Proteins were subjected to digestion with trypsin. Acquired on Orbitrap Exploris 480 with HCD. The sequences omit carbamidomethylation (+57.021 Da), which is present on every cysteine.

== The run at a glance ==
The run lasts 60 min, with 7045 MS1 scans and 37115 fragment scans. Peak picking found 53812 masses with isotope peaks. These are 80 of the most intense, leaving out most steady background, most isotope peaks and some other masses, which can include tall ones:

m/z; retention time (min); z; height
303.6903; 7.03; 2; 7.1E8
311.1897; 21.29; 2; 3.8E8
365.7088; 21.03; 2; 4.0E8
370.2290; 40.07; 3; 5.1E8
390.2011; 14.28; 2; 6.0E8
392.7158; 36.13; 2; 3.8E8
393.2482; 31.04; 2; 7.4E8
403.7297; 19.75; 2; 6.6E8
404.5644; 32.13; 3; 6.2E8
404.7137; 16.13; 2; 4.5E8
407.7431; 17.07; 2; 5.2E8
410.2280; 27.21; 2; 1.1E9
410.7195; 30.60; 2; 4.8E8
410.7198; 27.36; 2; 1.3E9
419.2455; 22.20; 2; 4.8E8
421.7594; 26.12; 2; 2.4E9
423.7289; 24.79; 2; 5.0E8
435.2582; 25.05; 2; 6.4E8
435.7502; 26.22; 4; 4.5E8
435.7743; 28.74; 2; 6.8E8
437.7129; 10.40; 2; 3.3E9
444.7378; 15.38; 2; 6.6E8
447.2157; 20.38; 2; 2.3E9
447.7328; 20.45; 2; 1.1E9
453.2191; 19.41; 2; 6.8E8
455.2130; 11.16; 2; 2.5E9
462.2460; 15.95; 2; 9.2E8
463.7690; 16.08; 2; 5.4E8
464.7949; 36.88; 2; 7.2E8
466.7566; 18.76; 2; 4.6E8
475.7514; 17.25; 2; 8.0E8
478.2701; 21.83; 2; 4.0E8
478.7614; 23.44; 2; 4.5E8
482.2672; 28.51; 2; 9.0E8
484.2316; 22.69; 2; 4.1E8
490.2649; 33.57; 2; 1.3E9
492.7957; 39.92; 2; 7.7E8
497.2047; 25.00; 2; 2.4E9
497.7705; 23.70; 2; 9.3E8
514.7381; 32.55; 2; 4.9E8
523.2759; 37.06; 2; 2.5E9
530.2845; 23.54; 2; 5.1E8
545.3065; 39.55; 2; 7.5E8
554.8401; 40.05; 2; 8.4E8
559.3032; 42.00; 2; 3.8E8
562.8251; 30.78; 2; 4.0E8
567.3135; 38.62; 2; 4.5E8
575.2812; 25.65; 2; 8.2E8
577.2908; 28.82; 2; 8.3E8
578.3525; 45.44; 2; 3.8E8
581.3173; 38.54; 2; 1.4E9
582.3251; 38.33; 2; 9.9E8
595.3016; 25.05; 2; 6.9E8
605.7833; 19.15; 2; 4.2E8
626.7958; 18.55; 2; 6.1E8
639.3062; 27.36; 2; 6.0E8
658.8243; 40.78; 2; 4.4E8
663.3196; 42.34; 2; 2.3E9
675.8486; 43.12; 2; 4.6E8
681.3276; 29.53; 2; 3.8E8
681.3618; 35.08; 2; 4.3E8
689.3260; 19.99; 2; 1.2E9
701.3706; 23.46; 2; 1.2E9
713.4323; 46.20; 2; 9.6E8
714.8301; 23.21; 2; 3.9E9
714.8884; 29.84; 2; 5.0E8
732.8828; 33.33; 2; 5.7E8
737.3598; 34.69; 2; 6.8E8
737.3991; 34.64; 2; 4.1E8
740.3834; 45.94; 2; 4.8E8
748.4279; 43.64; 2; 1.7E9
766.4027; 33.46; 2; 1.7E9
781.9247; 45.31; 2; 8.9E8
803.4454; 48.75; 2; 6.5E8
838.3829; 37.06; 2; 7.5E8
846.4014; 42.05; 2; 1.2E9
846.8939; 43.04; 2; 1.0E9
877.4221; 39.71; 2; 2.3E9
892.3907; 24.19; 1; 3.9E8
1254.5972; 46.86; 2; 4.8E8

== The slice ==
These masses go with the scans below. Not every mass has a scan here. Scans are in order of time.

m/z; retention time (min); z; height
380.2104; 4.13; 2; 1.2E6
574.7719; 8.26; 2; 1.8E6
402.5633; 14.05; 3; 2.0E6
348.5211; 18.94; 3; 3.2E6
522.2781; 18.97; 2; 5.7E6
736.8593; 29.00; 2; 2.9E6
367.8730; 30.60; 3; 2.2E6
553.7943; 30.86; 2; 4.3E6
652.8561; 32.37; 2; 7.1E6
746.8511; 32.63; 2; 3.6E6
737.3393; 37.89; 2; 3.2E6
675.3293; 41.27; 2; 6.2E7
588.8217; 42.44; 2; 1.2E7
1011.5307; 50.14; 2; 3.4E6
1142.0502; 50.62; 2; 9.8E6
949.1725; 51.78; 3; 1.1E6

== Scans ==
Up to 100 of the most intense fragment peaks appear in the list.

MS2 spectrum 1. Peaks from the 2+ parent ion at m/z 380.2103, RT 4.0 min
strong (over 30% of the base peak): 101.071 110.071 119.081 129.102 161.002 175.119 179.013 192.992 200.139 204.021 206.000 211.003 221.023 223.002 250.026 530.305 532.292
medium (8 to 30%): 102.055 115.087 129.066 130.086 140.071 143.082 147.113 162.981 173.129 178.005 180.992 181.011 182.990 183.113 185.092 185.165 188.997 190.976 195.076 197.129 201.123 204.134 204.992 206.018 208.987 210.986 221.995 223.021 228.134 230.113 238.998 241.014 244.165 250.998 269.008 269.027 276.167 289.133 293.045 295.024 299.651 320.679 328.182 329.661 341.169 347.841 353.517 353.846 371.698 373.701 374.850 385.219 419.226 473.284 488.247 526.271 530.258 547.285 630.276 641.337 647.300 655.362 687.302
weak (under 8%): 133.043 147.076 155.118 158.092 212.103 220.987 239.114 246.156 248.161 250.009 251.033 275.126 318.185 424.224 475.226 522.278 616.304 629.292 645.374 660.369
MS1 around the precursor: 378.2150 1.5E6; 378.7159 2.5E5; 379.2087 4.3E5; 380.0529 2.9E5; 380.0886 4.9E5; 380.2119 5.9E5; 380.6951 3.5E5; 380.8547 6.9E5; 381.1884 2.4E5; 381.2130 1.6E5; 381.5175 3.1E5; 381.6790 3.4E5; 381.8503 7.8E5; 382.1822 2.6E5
Peaks accounted for:
- 175.119: y1 +R
- 246.156: y2 +A
- 473.284: y5 +GAV
- 530.305: y6 +G
- 230.113: b2 +TQ
- 158.092: y1-NH3
- 641.337: y7-NH3
- 212.103: b2-H2O
- 371.698: precursor-NH3 2+
- 101.071: Q immonium
Best candidate: TQGGAVAR
Chance of being right: 90%

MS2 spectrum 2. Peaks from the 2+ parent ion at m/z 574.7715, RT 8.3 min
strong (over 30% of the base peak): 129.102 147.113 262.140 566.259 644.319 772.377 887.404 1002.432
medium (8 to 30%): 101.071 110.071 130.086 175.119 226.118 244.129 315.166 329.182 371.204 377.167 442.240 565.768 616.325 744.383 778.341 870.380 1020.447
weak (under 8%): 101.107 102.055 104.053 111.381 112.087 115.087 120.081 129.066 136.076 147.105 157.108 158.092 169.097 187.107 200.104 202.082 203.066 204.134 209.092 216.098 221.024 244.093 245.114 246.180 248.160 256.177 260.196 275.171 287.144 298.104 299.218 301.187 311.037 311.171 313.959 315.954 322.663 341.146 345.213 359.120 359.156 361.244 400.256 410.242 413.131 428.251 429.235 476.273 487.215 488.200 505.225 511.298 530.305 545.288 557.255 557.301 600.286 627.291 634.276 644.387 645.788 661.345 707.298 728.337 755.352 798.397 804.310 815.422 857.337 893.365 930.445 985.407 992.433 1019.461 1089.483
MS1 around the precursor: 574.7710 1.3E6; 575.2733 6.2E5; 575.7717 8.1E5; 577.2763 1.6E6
Peaks accounted for:
- 147.113: y1 +K
- 262.140: y2 +D
- 377.167: y3 +D
- 505.225: y4 +Q
- 707.298: y6 +MA
- 778.341: y7 +A
- 893.365: y8 +D
- 992.433: y9 +V
- 256.177: b2 +RV
- 371.204: b3 +D
- 442.240: b4 +A
- 287.144: b5 2+ +M
- 644.319: b6 +A
- 322.663: b6 2+
- 772.377: b7 +Q
- 887.404: b8 +D
- 1002.432: b9 +D
- 129.102: y1-H2O
- 130.086: y1-NH3
- 244.129: y2-H2O
- 245.114: y2-NH3
- 359.156: y3-H2O
- 487.215: y4-H2O
- 488.200: y4-NH3
- 627.291: b6-NH3
- 755.352: b7-NH3
- 870.380: b8-NH3
- 985.407: b9-NH3
- 616.325: a6
- 744.383: a7
- 565.768: precursor-H2O 2+
- 566.259: precursor-NH3 2+
- 200.104: internal-AQ
- 216.098: internal-QD-CO
- 244.093: internal-QD
- 359.120: internal-QDD
- 101.071: Q immonium
- 101.107: K immonium
- 104.053: M immonium
- 112.087: R-NH3 immonium
Best candidate: RVDAMAQDDK
Chance of being right: 99%

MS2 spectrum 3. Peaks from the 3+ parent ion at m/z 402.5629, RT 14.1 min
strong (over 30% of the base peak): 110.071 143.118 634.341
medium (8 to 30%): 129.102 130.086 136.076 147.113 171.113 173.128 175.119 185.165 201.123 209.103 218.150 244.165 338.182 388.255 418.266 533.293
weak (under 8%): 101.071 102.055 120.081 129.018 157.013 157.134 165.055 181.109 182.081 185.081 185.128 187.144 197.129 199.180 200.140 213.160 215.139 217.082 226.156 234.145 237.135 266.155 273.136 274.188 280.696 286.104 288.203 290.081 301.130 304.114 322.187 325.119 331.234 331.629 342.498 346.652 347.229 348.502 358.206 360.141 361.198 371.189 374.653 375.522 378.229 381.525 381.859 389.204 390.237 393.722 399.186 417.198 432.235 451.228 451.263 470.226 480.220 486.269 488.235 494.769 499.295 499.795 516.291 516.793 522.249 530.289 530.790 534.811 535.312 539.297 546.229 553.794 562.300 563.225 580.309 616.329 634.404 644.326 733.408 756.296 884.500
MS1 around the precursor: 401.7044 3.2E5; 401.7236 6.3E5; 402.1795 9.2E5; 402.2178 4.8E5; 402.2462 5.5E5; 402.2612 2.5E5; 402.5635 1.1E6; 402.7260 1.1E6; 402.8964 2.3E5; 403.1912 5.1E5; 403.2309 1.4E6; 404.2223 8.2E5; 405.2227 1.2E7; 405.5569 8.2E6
Peaks accounted for:
- 147.113: y1 +K
- 218.150: y2 +A
- 486.269: y6
- 378.229: y8 2+ +LR
- 884.500: y9 +E
- 499.295: y10 2+ +I
- 534.811: y11 2+ +A
- 209.103: b2 +HA
- 322.187: b3 +I
- 451.228: b4 +E
- 494.769: b10 2+
- 530.289: b11 2+ +A
- 129.102: y1-H2O
- 130.086: y1-NH3
- 200.140: y2-H2O
- 201.123: y2-NH3
- 181.109: a2
- 102.055: E immonium
- 110.071: H immonium
- 530.790: b11 2+ isotope
Best candidate: HAIELRPGGGAK
Chance of being right: 99%

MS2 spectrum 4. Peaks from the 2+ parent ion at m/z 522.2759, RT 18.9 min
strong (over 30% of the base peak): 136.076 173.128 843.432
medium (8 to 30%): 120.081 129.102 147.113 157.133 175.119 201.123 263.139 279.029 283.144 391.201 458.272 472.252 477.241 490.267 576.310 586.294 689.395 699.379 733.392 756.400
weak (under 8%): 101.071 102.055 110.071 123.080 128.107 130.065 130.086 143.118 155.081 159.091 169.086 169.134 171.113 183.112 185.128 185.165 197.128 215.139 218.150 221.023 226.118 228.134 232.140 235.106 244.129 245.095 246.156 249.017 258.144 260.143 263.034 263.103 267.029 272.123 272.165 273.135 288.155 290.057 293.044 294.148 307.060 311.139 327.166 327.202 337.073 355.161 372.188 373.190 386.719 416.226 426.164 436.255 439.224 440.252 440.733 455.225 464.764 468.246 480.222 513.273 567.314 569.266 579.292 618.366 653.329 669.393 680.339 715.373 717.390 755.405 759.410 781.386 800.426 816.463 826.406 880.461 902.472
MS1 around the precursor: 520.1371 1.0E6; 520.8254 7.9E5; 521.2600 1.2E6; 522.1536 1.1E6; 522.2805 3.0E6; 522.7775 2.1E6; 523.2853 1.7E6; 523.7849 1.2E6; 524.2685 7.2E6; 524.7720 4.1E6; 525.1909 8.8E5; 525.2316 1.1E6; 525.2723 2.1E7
Peaks accounted for:
- 175.119: y1 +R
- 246.156: y2 +A
- 472.252: y4 +PE
- 586.294: y5 +N
- 699.379: y6 +L
- 756.400: y7 +G
- 843.432: y8 +S
- 201.123: b2 +TV
- 288.155: b3 +S
- 455.225: y4-NH3
- 569.266: y5-NH3
- 826.406: y8-NH3
- 183.112: b2-H2O
- 327.166: b4-H2O
- 440.252: b5-H2O
- 173.128: a2
- 513.273: precursor-H2O 2+
- 143.118: internal-GL-CO
- 171.113: internal-GL
- 226.118: internal-VSG-H2O
- 228.134: internal-LN
- 244.129: internal-VSG
- 258.144: internal-SGL
- 372.188: internal-SGLN
- 102.055: E immonium
Best candidate: TVSGLNPEAR
Chance of being right: 99%
Further peaks fit a co-eluting peptide: YFDKVPM[Oxidation]K [z=2] - y1 147.113, y2 294.148, b2 311.139, y3 391.201, b3 426.164, y4 490.267, y5 618.366, b5 653.329, y6 733.392, y7 880.461

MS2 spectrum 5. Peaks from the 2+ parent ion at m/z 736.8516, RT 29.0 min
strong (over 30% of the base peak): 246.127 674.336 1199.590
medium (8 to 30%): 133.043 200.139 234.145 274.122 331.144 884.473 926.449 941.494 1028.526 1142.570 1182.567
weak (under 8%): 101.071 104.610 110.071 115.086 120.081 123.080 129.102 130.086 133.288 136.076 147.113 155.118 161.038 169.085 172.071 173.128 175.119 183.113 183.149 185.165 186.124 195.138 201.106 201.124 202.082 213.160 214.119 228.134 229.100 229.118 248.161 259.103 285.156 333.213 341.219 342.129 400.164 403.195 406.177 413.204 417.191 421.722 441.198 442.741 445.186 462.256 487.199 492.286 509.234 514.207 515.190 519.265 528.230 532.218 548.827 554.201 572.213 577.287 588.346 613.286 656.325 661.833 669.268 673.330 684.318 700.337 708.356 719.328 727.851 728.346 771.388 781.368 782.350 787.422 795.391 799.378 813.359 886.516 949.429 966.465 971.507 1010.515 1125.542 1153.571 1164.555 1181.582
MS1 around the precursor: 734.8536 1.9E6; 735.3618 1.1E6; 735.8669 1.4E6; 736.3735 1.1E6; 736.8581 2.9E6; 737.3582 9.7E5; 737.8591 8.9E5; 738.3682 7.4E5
Peaks accounted for:
- 147.113: y1 +K
- 234.145: y2 +S
- 333.213: y3 +V
- 462.256: y4 +E
- 577.287: y5 +D
- 674.336: y6 +P
- 787.422: y7 +L
- 884.473: y8 +P
- 442.741: y8 2+
- 941.494: y9 +G
- 1028.526: y10 +S
- 1142.570: y11 +N
- 1199.590: y12 +G
- 274.122: b2 +CI
- 331.144: b3 +G
- 445.186: b4 +N
- 532.218: b5 +S
- 799.378: b8 +GPL
- 129.102: y1-H2O
- 130.086: y1-NH3
- 656.325: y6-H2O
- 1010.515: y10-H2O
- 1125.542: y11-NH3
- 1181.582: y12-H2O
- 1182.567: y12-NH3
- 514.207: b5-H2O
- 515.190: b5-NH3
- 572.213: b6-NH3
- 669.268: b7-NH3
- 781.368: b8-H2O
- 782.350: b8-NH3
- 133.043: a1
- 246.127: a2
- 417.191: a4
- 727.851: precursor-H2O 2+
- 728.346: precursor-NH3 2+
- 172.071: internal-GN
- 201.124: internal-EV-CO
- 202.082: internal-NS
- 229.118: internal-EV
- 259.103: internal-GNS
- 285.156: internal-IGN
- 342.129: internal-PDE
- 441.198: internal-PDEV
- 528.230: internal-PDEVS
Best candidate: CIGNSGPLPDEVSK
Chance of being right: 90%

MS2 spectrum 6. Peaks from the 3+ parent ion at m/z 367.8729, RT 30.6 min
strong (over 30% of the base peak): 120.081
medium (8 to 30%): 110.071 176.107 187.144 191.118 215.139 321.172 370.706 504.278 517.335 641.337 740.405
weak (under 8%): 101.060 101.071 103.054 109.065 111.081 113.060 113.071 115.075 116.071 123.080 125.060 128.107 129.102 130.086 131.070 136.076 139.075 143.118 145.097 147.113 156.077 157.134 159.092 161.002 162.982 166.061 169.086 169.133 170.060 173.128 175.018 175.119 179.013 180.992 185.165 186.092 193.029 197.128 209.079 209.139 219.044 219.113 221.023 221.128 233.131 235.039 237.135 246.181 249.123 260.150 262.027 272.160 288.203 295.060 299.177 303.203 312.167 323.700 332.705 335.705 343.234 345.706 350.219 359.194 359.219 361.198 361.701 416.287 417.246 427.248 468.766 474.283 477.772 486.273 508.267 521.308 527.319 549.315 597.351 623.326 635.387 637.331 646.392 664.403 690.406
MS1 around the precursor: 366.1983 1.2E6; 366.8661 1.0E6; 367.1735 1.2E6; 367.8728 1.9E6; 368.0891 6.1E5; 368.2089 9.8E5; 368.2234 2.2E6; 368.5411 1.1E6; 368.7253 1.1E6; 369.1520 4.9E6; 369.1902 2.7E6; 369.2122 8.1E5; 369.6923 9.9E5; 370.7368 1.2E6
Peaks accounted for:
- 175.119: y1 +R
- 288.203: y2 +L
- 417.246: y3 +E
- 504.278: y4 +S
- 641.337: y5 +H
- 321.172: y5 2+
- 740.405: y6 +V
- 370.706: y6 2+
- 427.248: y7 2+ +L
- 477.772: y8 2+ +T
- 249.123: b2 +FT
- 623.326: y5-H2O
- 312.167: y5-H2O 2+
- 361.701: y6-H2O 2+
- 468.766: y8-H2O 2+
- 221.128: a2
- 187.144: internal-TL-CO
- 197.128: internal-TL-H2O
- 209.139: internal-VH-CO
- 215.139: internal-TL
- 237.135: internal-VH
- 350.219: internal-LVH
- 110.071: H immonium
- 120.081: F immonium
Best candidate: FTLVHSELR
Chance of being right: 99%

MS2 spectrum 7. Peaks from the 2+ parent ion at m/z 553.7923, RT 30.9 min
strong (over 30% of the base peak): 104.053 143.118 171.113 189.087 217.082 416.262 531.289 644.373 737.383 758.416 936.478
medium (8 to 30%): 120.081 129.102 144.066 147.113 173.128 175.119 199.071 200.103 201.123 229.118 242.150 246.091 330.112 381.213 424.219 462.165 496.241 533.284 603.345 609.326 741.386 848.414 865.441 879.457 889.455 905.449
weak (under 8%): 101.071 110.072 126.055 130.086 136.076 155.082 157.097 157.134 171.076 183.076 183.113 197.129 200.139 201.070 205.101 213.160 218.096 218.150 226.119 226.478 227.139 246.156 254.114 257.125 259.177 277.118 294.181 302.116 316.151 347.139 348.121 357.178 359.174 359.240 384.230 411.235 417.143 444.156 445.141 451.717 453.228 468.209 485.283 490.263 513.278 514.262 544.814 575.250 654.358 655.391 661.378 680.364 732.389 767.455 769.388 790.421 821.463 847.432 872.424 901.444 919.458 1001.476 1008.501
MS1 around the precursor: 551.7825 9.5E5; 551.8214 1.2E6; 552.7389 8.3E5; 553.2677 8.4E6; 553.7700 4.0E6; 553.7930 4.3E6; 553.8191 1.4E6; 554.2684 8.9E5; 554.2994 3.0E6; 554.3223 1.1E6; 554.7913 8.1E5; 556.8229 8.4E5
Peaks accounted for:
- 147.113: y1 +K
- 218.150: y2 +A
- 381.213: y3 +Y
- 496.241: y4 +D
- 609.326: y5 +L
- 680.364: y6 +A
- 737.383: y7 +G
- 865.441: y8 +Q
- 936.478: y9 +A
- 171.113: b2 +GI
- 242.150: b3 +A
- 129.102: y1-H2O
- 130.086: y1-NH3
- 200.139: y2-H2O
- 201.123: y2-NH3
- 847.432: y8-H2O
- 848.414: y8-NH3
- 424.219: y8-H2O 2+
- 919.458: y9-NH3
- 872.424: b9-NH3
- 143.118: a2
- 257.125: internal-AQG
- 357.178: internal-GALD
- 101.071: Q immonium
- 136.076: Y immonium
Best candidate: GIAQGALDYAK
Chance of being right: 90%

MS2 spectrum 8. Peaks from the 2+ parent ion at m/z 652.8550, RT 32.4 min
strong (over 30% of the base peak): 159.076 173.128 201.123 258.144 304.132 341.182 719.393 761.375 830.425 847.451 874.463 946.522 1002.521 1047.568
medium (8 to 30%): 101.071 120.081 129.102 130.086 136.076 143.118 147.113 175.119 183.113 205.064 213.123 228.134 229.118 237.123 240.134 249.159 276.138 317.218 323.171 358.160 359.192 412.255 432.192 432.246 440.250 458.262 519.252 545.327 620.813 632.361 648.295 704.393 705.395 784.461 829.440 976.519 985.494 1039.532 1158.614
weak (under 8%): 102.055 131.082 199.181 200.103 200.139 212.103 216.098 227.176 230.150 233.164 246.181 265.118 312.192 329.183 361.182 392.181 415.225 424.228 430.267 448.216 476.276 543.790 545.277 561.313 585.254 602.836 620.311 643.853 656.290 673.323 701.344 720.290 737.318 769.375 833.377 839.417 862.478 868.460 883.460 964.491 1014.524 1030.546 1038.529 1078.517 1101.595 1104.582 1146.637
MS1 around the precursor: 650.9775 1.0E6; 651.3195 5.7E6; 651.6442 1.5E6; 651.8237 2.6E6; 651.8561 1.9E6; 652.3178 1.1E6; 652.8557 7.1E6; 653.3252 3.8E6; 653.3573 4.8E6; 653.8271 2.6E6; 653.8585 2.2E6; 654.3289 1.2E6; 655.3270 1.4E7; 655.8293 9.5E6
Peaks accounted for:
- 147.113: y1 +K
- 246.181: y2 +V
- 317.218: y3 +A
- 432.246: y4 +D
- 545.327: y5 +L
- 632.361: y6 +S
- 719.393: y7 +S
- 847.451: y8 +Q
- 424.228: y8 2+
- 946.522: y9 +V
- 1047.568: y10 +T
- 1146.637: y11 +V
- 159.076: b2 +TG
- 258.144: b3 +V
- 359.192: b4 +T
- 458.262: b5 +V
- 129.102: y1-H2O
- 130.086: y1-NH3
- 829.440: y8-H2O
- 830.425: y8-NH3
- 1030.546: y10-NH3
- 240.134: b3-H2O
- 341.182: b4-H2O
- 440.250: b5-H2O
- 131.082: a2
- 230.150: a3
- 430.267: a5
- 643.853: precursor-H2O 2+
- 173.128: internal-VT-CO
- 183.113: internal-VT-H2O
- 200.139: internal-VQ-CO
- 201.123: internal-VT
- 216.098: internal-QS
- 228.134: internal-VQ
- 229.118: internal-LD
- 329.183: internal-TVQ
- 101.071: Q immonium
Best candidate: TGVTVQSSLDAVK
Chance of being right: 99%
Further peaks fit a co-eluting peptide: M[Oxidation]GVQILEASADR [z=2] - y1 175.119, b2 205.064, b3 304.132, y3 361.182, b4 432.192, y4 448.216, y5 519.252, b5 545.277, y6 648.295, y7 761.375, y8 874.463, y9 1002.521, y10 1101.595, y11 1158.614

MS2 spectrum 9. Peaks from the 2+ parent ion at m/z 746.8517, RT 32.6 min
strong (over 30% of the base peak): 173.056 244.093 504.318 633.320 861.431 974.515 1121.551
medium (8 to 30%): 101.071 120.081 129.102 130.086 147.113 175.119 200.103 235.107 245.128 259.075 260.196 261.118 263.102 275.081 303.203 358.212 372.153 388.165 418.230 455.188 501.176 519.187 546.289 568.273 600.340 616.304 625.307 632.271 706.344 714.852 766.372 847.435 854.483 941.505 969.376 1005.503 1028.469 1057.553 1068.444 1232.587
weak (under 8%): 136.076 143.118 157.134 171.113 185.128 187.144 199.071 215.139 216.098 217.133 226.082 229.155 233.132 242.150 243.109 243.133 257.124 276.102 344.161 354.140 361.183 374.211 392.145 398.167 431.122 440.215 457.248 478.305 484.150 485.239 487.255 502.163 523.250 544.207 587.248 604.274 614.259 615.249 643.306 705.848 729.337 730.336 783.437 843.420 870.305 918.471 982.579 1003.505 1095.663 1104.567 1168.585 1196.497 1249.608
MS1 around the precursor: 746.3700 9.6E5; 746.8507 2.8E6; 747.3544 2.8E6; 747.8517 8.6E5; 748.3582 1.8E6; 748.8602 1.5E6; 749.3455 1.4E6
Peaks accounted for:
- 147.113: y1 +K
- 303.203: y3 +GV
- 418.230: y4 +D
- 546.289: y6 +GA
- 633.320: y7 +S
- 861.431: y9 +ID
- 974.515: y10 +L
- 1121.551: y11 +M[Oxidation]
- 1249.608: y12 +Q
- 625.307: y12 2+
- 173.056: b2 +DG
- 244.093: b3 +A
- 372.153: b4 +Q
- 519.187: b5 +M[Oxidation]
- 632.271: b6 +L
- 129.102: y1-H2O
- 130.086: y1-NH3
- 229.155: y2-NH3
- 730.336: y8-H2O
- 843.420: y9-H2O
- 1057.553: y11-CH4SO
- 1232.587: y12-NH3
- 226.082: b3-H2O
- 354.140: b4-H2O
- 455.188: b5-CH4SO
- 501.176: b5-H2O
- 502.163: b5-NH3
- 568.273: b6-CH4SO
- 614.259: b6-H2O
- 615.249: b6-NH3
- 216.098: a3
- 604.274: a6
- 714.852: precursor-CH4SO 2+
- 200.103: internal-AQ
- 257.124: internal-GAQ
- 276.102: internal-QM[Oxidation]
- 374.211: internal-M[Oxidation]LI
- 101.071: Q immonium
Best candidate: DGAQM[Oxidation]LIDSGADGVK
Chance of being right: 99%
Further peaks fit a co-eluting peptide: CNLVSAGPLGSM[Oxidation]AAK [z=2] - b2 275.081, b3 388.165, y9 847.435, y10 918.471, y11 1005.503, y12 1104.567

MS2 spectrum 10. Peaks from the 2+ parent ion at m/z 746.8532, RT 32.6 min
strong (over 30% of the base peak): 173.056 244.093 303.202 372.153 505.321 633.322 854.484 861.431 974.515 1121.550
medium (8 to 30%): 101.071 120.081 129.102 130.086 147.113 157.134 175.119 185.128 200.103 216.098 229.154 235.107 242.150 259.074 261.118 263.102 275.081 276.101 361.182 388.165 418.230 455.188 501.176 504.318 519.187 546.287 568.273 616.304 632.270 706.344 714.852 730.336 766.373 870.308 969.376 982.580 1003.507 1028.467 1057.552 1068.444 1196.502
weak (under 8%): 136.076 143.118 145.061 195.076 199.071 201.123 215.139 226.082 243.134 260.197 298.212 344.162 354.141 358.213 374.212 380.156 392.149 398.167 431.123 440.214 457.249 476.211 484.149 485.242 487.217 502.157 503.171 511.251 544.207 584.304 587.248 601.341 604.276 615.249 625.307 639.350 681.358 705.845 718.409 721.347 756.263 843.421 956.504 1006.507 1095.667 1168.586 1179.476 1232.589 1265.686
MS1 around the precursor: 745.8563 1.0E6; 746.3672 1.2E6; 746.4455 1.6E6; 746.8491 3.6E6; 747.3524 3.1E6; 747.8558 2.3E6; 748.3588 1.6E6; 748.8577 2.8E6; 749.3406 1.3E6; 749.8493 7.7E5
The same precursor as scan 9 and at about the same time. Shared peaks include scan 9's y3, y4, y6, y7, y9, y10, y11 and y12 2+.
Peaks accounted for:
- 147.113: y1 +K
- 303.202: y3 +GV
- 418.230: y4 +D
- 546.287: y6 +GA
- 633.322: y7 +S
- 861.431: y9 +ID
- 974.515: y10 +L
- 1121.550: y11 +M[Oxidation]
- 625.307: y12 2+ +Q
- 173.056: b2 +DG
- 244.093: b3 +A
- 372.153: b4 +Q
- 519.187: b5 +M[Oxidation]
- 632.270: b6 +L
- 129.102: y1-H2O
- 130.086: y1-NH3
- 229.154: y2-NH3
- 730.336: y8-H2O
- 843.421: y9-H2O
- 956.504: y10-H2O
- 1057.552: y11-CH4SO
- 1232.589: y12-NH3
- 226.082: b3-H2O
- 354.141: b4-H2O
- 455.188: b5-CH4SO
- 501.176: b5-H2O
- 502.157: b5-NH3
- 568.273: b6-CH4SO
- 615.249: b6-NH3
- 681.358: b7-CH4SO
- 145.061: a2
- 216.098: a3
- 604.276: a6
- 714.852: precursor-CH4SO 2+
- 200.103: internal-AQ
- 276.101: internal-QM[Oxidation]
- 374.212: internal-M[Oxidation]LI
- 101.071: Q immonium
Best candidate: DGAQM[Oxidation]LIDSGADGVK
Chance of being right: 99%

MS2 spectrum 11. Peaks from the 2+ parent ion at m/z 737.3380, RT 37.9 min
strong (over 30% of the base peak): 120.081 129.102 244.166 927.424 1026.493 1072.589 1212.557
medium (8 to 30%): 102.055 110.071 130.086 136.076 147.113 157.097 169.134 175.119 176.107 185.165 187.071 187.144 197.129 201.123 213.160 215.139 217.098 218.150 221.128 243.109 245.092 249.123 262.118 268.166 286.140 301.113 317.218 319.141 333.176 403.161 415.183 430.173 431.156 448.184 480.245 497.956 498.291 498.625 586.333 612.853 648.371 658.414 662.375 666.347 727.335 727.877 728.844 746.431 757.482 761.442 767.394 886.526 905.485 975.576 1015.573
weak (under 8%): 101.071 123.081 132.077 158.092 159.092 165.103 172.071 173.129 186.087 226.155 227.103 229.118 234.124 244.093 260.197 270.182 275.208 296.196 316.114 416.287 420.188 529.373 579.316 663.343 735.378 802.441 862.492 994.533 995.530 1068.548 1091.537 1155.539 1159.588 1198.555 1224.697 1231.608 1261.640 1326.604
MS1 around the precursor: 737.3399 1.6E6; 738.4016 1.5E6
Peaks accounted for:
- 147.113: y1 +K
- 218.150: y2 +A
- 333.176: y3 +D
- 480.245: y4 +F
- 579.316: y5 +V
- 666.347: y6 +S
- 767.394: y7 +T
- 927.424: y8 +C
- 1026.493: y9 +V
- 1155.539: y10 +E
- 1212.557: y11 +G
- 1326.604: y12 +N
- 262.118: b2 +FN
- 319.141: b3 +G
- 448.184: b4 +E
- 129.102: y1-H2O
- 130.086: y1-NH3
- 201.123: y2-NH3
- 245.092: b2-NH3
- 430.173: b4-H2O
- 431.156: b4-NH3
- 234.124: a2
- 420.188: a4
- 286.140: internal-GEV
- 301.113: internal-NGE
- 102.055: E immonium
- 120.081: F immonium
Best candidate: FNGEVCTSVFDAK
Chance of being right: 99%

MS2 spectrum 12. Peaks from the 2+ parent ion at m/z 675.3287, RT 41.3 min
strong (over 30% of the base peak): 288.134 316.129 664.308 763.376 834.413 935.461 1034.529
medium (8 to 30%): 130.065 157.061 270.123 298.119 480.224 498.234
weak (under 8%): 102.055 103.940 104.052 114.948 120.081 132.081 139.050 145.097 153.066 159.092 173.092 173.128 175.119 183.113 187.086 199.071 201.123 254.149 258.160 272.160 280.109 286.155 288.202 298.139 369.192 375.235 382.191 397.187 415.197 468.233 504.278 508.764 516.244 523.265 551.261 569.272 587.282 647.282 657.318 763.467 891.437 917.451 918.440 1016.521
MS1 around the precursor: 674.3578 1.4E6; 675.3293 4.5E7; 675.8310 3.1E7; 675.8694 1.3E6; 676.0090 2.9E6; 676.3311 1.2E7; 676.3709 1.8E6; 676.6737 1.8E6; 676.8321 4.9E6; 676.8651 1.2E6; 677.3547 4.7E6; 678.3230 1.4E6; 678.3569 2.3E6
Peaks accounted for:
- 175.119: y1 +R
- 288.202: y2 +I
- 375.235: y3 +S
- 504.278: y4 +E
- 664.308: y5 +C
- 763.376: y6 +V
- 382.191: y6 2+
- 834.413: y7 +A
- 935.461: y8 +T
- 468.233: y8 2+
- 1034.529: y9 +V
- 316.129: b2 +EW
- 415.197: b3 +V
- 516.244: b4 +T
- 587.282: b5 +A
- 647.282: y5-NH3
- 917.451: y8-H2O
- 918.440: y8-NH3
- 1016.521: y9-H2O
- 508.764: y9-H2O 2+
- 298.119: b2-H2O
- 397.187: b3-H2O
- 498.234: b4-H2O
- 569.272: b5-H2O
- 102.055: a1
- 288.134: a2
- 145.097: internal-TA-CO
- 173.092: internal-TA
- 173.128: internal-VT-CO
- 183.113: internal-VT-H2O
- 201.123: internal-VT
- 254.149: internal-VTA-H2O
- 258.160: internal-WV-CO
- 272.160: internal-VTA
- 286.155: internal-WV
- 159.092: W immonium
Best candidate: EWVTAVCESIR
Chance of being right: 99%

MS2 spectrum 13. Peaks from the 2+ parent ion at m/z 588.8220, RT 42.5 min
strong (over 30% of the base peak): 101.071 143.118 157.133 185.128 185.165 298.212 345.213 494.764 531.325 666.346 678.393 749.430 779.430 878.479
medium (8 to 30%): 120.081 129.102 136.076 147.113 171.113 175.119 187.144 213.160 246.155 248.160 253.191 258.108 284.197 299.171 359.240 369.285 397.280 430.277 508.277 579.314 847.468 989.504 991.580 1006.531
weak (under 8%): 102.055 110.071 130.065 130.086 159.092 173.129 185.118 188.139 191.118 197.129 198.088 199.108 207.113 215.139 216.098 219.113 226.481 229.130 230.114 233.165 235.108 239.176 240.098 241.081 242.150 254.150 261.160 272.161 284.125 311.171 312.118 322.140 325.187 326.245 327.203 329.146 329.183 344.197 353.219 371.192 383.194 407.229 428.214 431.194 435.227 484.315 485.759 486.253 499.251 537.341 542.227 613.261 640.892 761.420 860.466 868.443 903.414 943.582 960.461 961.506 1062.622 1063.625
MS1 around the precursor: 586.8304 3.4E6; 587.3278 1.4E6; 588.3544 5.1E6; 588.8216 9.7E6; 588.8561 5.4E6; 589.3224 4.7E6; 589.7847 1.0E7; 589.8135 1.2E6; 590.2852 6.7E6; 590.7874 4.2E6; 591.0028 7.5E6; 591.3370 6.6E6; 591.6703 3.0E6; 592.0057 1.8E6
Peaks accounted for:
- 175.119: y1 +R
- 246.155: y2 +A
- 359.240: y3 +I
- 430.277: y4 +A
- 531.325: y5 +T
- 678.393: y6 +F
- 749.430: y7 +A
- 878.479: y8 +E
- 1006.531: y9 +Q
- 171.113: b2 +GL
- 299.171: b3 +Q
- 428.214: b4 +E
- 499.251: b5 +A
- 229.130: y2-NH3
- 860.466: y8-H2O
- 989.504: y9-NH3
- 494.764: y9-H2O 2+
- 143.118: a2
- 329.146: internal-QEA
- 371.192: internal-LQE
- 101.071: Q immonium
- 102.055: E immonium
- 120.081: F immonium
Best candidate: GLQEAFTAIAR
Chance of being right: 99%
Further peaks fit a co-eluting peptide: LALVLSAYPTK [z=2] - y1 147.113, b2 185.128, y2 248.160, b3 298.212, y3 345.213, b4 397.280, y4 508.277, y5 579.314, y6 666.346, y7 779.430, y9 991.580, y10 1062.622

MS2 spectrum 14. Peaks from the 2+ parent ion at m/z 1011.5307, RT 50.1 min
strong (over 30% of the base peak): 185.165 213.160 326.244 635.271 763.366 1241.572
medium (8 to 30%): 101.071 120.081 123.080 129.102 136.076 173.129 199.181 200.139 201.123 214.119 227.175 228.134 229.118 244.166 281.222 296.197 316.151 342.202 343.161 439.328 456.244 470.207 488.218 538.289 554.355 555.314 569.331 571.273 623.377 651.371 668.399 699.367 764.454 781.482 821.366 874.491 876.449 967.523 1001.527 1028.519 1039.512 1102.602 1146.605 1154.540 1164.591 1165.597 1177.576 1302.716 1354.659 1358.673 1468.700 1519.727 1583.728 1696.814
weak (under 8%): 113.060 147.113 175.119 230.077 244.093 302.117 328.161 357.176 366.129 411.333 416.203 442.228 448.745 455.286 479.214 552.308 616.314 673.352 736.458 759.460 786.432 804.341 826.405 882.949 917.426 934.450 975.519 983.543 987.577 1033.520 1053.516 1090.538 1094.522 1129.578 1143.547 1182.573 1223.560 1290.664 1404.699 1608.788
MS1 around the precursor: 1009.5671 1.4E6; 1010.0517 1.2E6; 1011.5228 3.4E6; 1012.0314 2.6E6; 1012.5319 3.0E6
Peaks accounted for:
- 635.271: y6
- 763.366: y7 +K
- 876.449: y8 +I
- 1039.512: y9 +Y
- 1154.540: y10 +D
- 1241.572: y11 +S
- 1354.659: y12 +L
- 1468.700: y13 +N
- 1583.728: y14 +D
- 1696.814: y15 +L
- 213.160: b2 +VL
- 326.244: b3 +L
- 439.328: b4 +L
- 554.355: b5 +D
- 668.399: b6 +N
- 781.482: b7 +L
- 983.543: b9 +SD
- 1146.605: b10 +Y
- 229.118: y2-H2O
- 316.151: y3-H2O
- 571.273: y6-CH4SO
- 699.367: y7-CH4SO
- 975.519: y9-CH4SO
- 1090.538: y10-CH4SO
- 1177.576: y11-CH4SO
- 1223.560: y11-H2O
- 1290.664: y12-CH4SO
- 1404.699: y13-CH4SO
- 1519.727: y14-CH4SO
- 651.371: b6-NH3
- 764.454: b7-NH3
- 1129.578: b10-NH3
- 185.165: a2
- 411.333: a4
- 173.129: internal-LS-CO
- 199.181: internal-LL-CO
- 200.139: internal-NL-CO
- 201.123: internal-LS
- 227.175: internal-LL
- 228.134: internal-NL
- 230.077: internal-DN
- 302.117: internal-PGM[Oxidation]
- 342.202: internal-LLD
- 343.161: internal-LDN
- 366.129: internal-SDY
- 455.286: internal-LLLD
- 456.244: internal-LLDN
- 479.214: internal-LSDY
- 488.218: internal-PGM[Oxidation]SV
- 136.076: Y immonium
Best candidate: VLLLDNLSDYIKPGM[Oxidation]SVE
Chance of being right: 95%
Runners-up: VLLLDNLSDYIKP[Oxidation]GMSVE - 5%

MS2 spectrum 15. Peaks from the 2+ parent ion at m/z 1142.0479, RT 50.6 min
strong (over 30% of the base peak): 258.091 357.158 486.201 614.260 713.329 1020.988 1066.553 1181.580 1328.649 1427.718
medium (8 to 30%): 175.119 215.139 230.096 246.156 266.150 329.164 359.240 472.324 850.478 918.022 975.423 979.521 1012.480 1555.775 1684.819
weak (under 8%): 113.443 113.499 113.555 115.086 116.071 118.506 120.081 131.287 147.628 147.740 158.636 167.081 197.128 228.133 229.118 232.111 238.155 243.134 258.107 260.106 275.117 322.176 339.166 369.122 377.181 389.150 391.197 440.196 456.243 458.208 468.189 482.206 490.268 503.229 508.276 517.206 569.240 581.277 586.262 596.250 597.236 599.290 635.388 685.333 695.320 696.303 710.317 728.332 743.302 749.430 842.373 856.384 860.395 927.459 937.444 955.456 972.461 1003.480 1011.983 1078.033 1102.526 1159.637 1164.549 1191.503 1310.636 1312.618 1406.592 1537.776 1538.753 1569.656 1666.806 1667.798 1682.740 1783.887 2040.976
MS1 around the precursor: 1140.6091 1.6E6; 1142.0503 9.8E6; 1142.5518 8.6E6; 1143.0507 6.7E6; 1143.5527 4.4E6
Peaks accounted for:
- 175.119: y1 +R
- 246.156: y2 +A
- 359.240: y3 +L
- 472.324: y4 +I
- 635.388: y5 +Y
- 749.430: y6 +N
- 850.478: y7 +T
- 979.521: y8 +E
- 1066.553: y9 +S
- 1181.580: y10 +D
- 1328.649: y11 +F
- 1427.718: y12 +V
- 1555.775: y13 +Q
- 1684.819: y14 +E
- 1783.887: y15 +V
- 972.461: y16 2+ +C
- 2040.976: y17 +P
- 1020.988: y17 2+
- 243.134: b2 +EI
- 599.290: b5 +PCV
- 728.332: b6 +E
- 856.384: b7 +Q
- 955.456: b8 +V
- 1102.526: b9 +F
- 1164.549: y10-NH3
- 1310.636: y11-H2O
- 1537.776: y13-H2O
- 1538.753: y13-NH3
- 1666.806: y14-H2O
- 1667.798: y14-NH3
- 1011.983: y17-H2O 2+
- 1012.480: y17-NH3 2+
- 322.176: b3-H2O
- 482.206: b4-H2O
- 581.277: b5-H2O
- 710.317: b6-H2O
- 937.444: b8-H2O
- 215.139: a2
- 927.459: a8
- 228.133: internal-QV
- 229.118: internal-VE
- 230.096: internal-PC-CO
- 232.111: internal-CV-CO
- 258.091: internal-PC
- 258.107: internal-EQ
- 260.106: internal-CV
- 357.158: internal-PCV
- 389.150: internal-CVE
- 391.197: internal-NYI
- 456.243: internal-VEQV
- 486.201: internal-PCVE
- 517.206: internal-CVEQ
- 614.260: internal-PCVEQ
- 713.329: internal-PCVEQV
- 120.081: F immonium
Best candidate: EIPCVEQVFDSETNYILAR
Chance of being right: 99%

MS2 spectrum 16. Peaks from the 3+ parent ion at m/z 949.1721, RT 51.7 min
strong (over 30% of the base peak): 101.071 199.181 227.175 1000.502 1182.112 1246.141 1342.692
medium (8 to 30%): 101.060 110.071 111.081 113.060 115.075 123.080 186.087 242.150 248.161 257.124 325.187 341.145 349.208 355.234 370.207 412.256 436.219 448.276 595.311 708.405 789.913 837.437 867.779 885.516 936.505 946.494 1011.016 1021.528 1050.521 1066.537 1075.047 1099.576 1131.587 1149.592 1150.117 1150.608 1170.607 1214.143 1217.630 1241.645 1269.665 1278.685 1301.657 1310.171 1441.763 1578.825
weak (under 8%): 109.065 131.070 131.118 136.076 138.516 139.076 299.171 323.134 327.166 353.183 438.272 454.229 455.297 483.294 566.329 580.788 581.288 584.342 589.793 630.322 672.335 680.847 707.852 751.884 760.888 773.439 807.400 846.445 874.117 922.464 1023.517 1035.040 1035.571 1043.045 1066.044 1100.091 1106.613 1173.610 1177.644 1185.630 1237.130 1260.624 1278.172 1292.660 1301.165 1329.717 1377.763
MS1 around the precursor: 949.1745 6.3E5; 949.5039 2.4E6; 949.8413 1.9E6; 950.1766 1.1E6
Peaks accounted for:
- 248.161: y2 +TK
- 349.208: y3 +T
- 448.276: y4 +V
- 595.311: y5 +M[Oxidation]
- 837.437: y7 +EI
- 1000.502: y8 +Y
- 1099.576: y9 +V
- 1170.607: y10 +A
- 1241.645: y11 +A
- 1342.692: y12 +T
- 1441.763: y13 +V
- 1578.825: y14 +H
- 789.913: y14 2+
- 946.494: y17 2+ +ALE
- 1011.016: y18 2+ +E
- 1075.047: y19 2+ +Q
- 1131.587: y20 2+ +L
- 1182.112: y21 2+ +T
- 1217.630: y22 2+ +A
- 1246.141: y23 2+ +G
- 1310.171: y24 2+ +Q
- 227.175: b2 +LL
- 355.234: b3 +Q
- 412.256: b4 +G
- 483.294: b5 +A
- 584.342: b6 +T
- 773.439: y7-CH4SO
- 936.505: y8-CH4SO
- 1035.571: y9-CH4SO
- 1106.613: y10-CH4SO
- 1177.644: y11-CH4SO
- 1377.763: y13-CH4SO
- 1043.045: y19-CH4SO 2+
- 1066.044: y19-H2O 2+
- 1066.537: y19-NH3 2+
- 1150.117: y21-CH4SO 2+
- 1185.630: y22-CH4SO 2+
- 1214.143: y23-CH4SO 2+
- 1237.130: y23-H2O 2+
- 1278.172: y24-CH4SO 2+
- 1301.165: y24-H2O 2+
- 1301.657: y24-NH3 2+
- 566.329: b6-H2O
- 199.181: a2
- 455.297: a5
- 186.087: internal-QG
- 242.150: internal-LQ
- 257.124: internal-QGA
- 299.171: internal-LQG
- 370.207: internal-LQGA
- 101.071: Q immonium
- 110.071: H immonium
- 136.076: Y immonium
- 1150.608: y21-CH4SO 2+ isotope
Best candidate: LLQGATLQEALEHVTAAVYEIM[Oxidation]VTTK
Chance of being right: 99%

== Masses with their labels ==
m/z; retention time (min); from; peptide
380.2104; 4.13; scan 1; TQGGAVAR
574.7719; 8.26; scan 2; RVDAMAQDDK
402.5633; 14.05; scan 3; HAIELRPGGGAK
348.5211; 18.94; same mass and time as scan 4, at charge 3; TVSGLNPEAR
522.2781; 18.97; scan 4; TVSGLNPEAR
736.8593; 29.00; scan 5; CIGNSGPLPDEVSK
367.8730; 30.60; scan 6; FTLVHSELR
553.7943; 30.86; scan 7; GIAQGALDYAK
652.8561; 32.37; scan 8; TGVTVQSSLDAVK
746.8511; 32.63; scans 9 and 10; DGAQM[Oxidation]LIDSGADGVK
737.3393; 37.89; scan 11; FNGEVCTSVFDAK
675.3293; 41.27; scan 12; EWVTAVCESIR
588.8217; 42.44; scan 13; GLQEAFTAIAR
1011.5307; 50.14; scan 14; VLLLDNLSDYIKPGM[Oxidation]SVE (site uncertain)
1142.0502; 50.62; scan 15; EIPCVEQVFDSETNYILAR
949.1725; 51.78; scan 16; LLQGATLQEALEHVTAAVYEIM[Oxidation]VTTK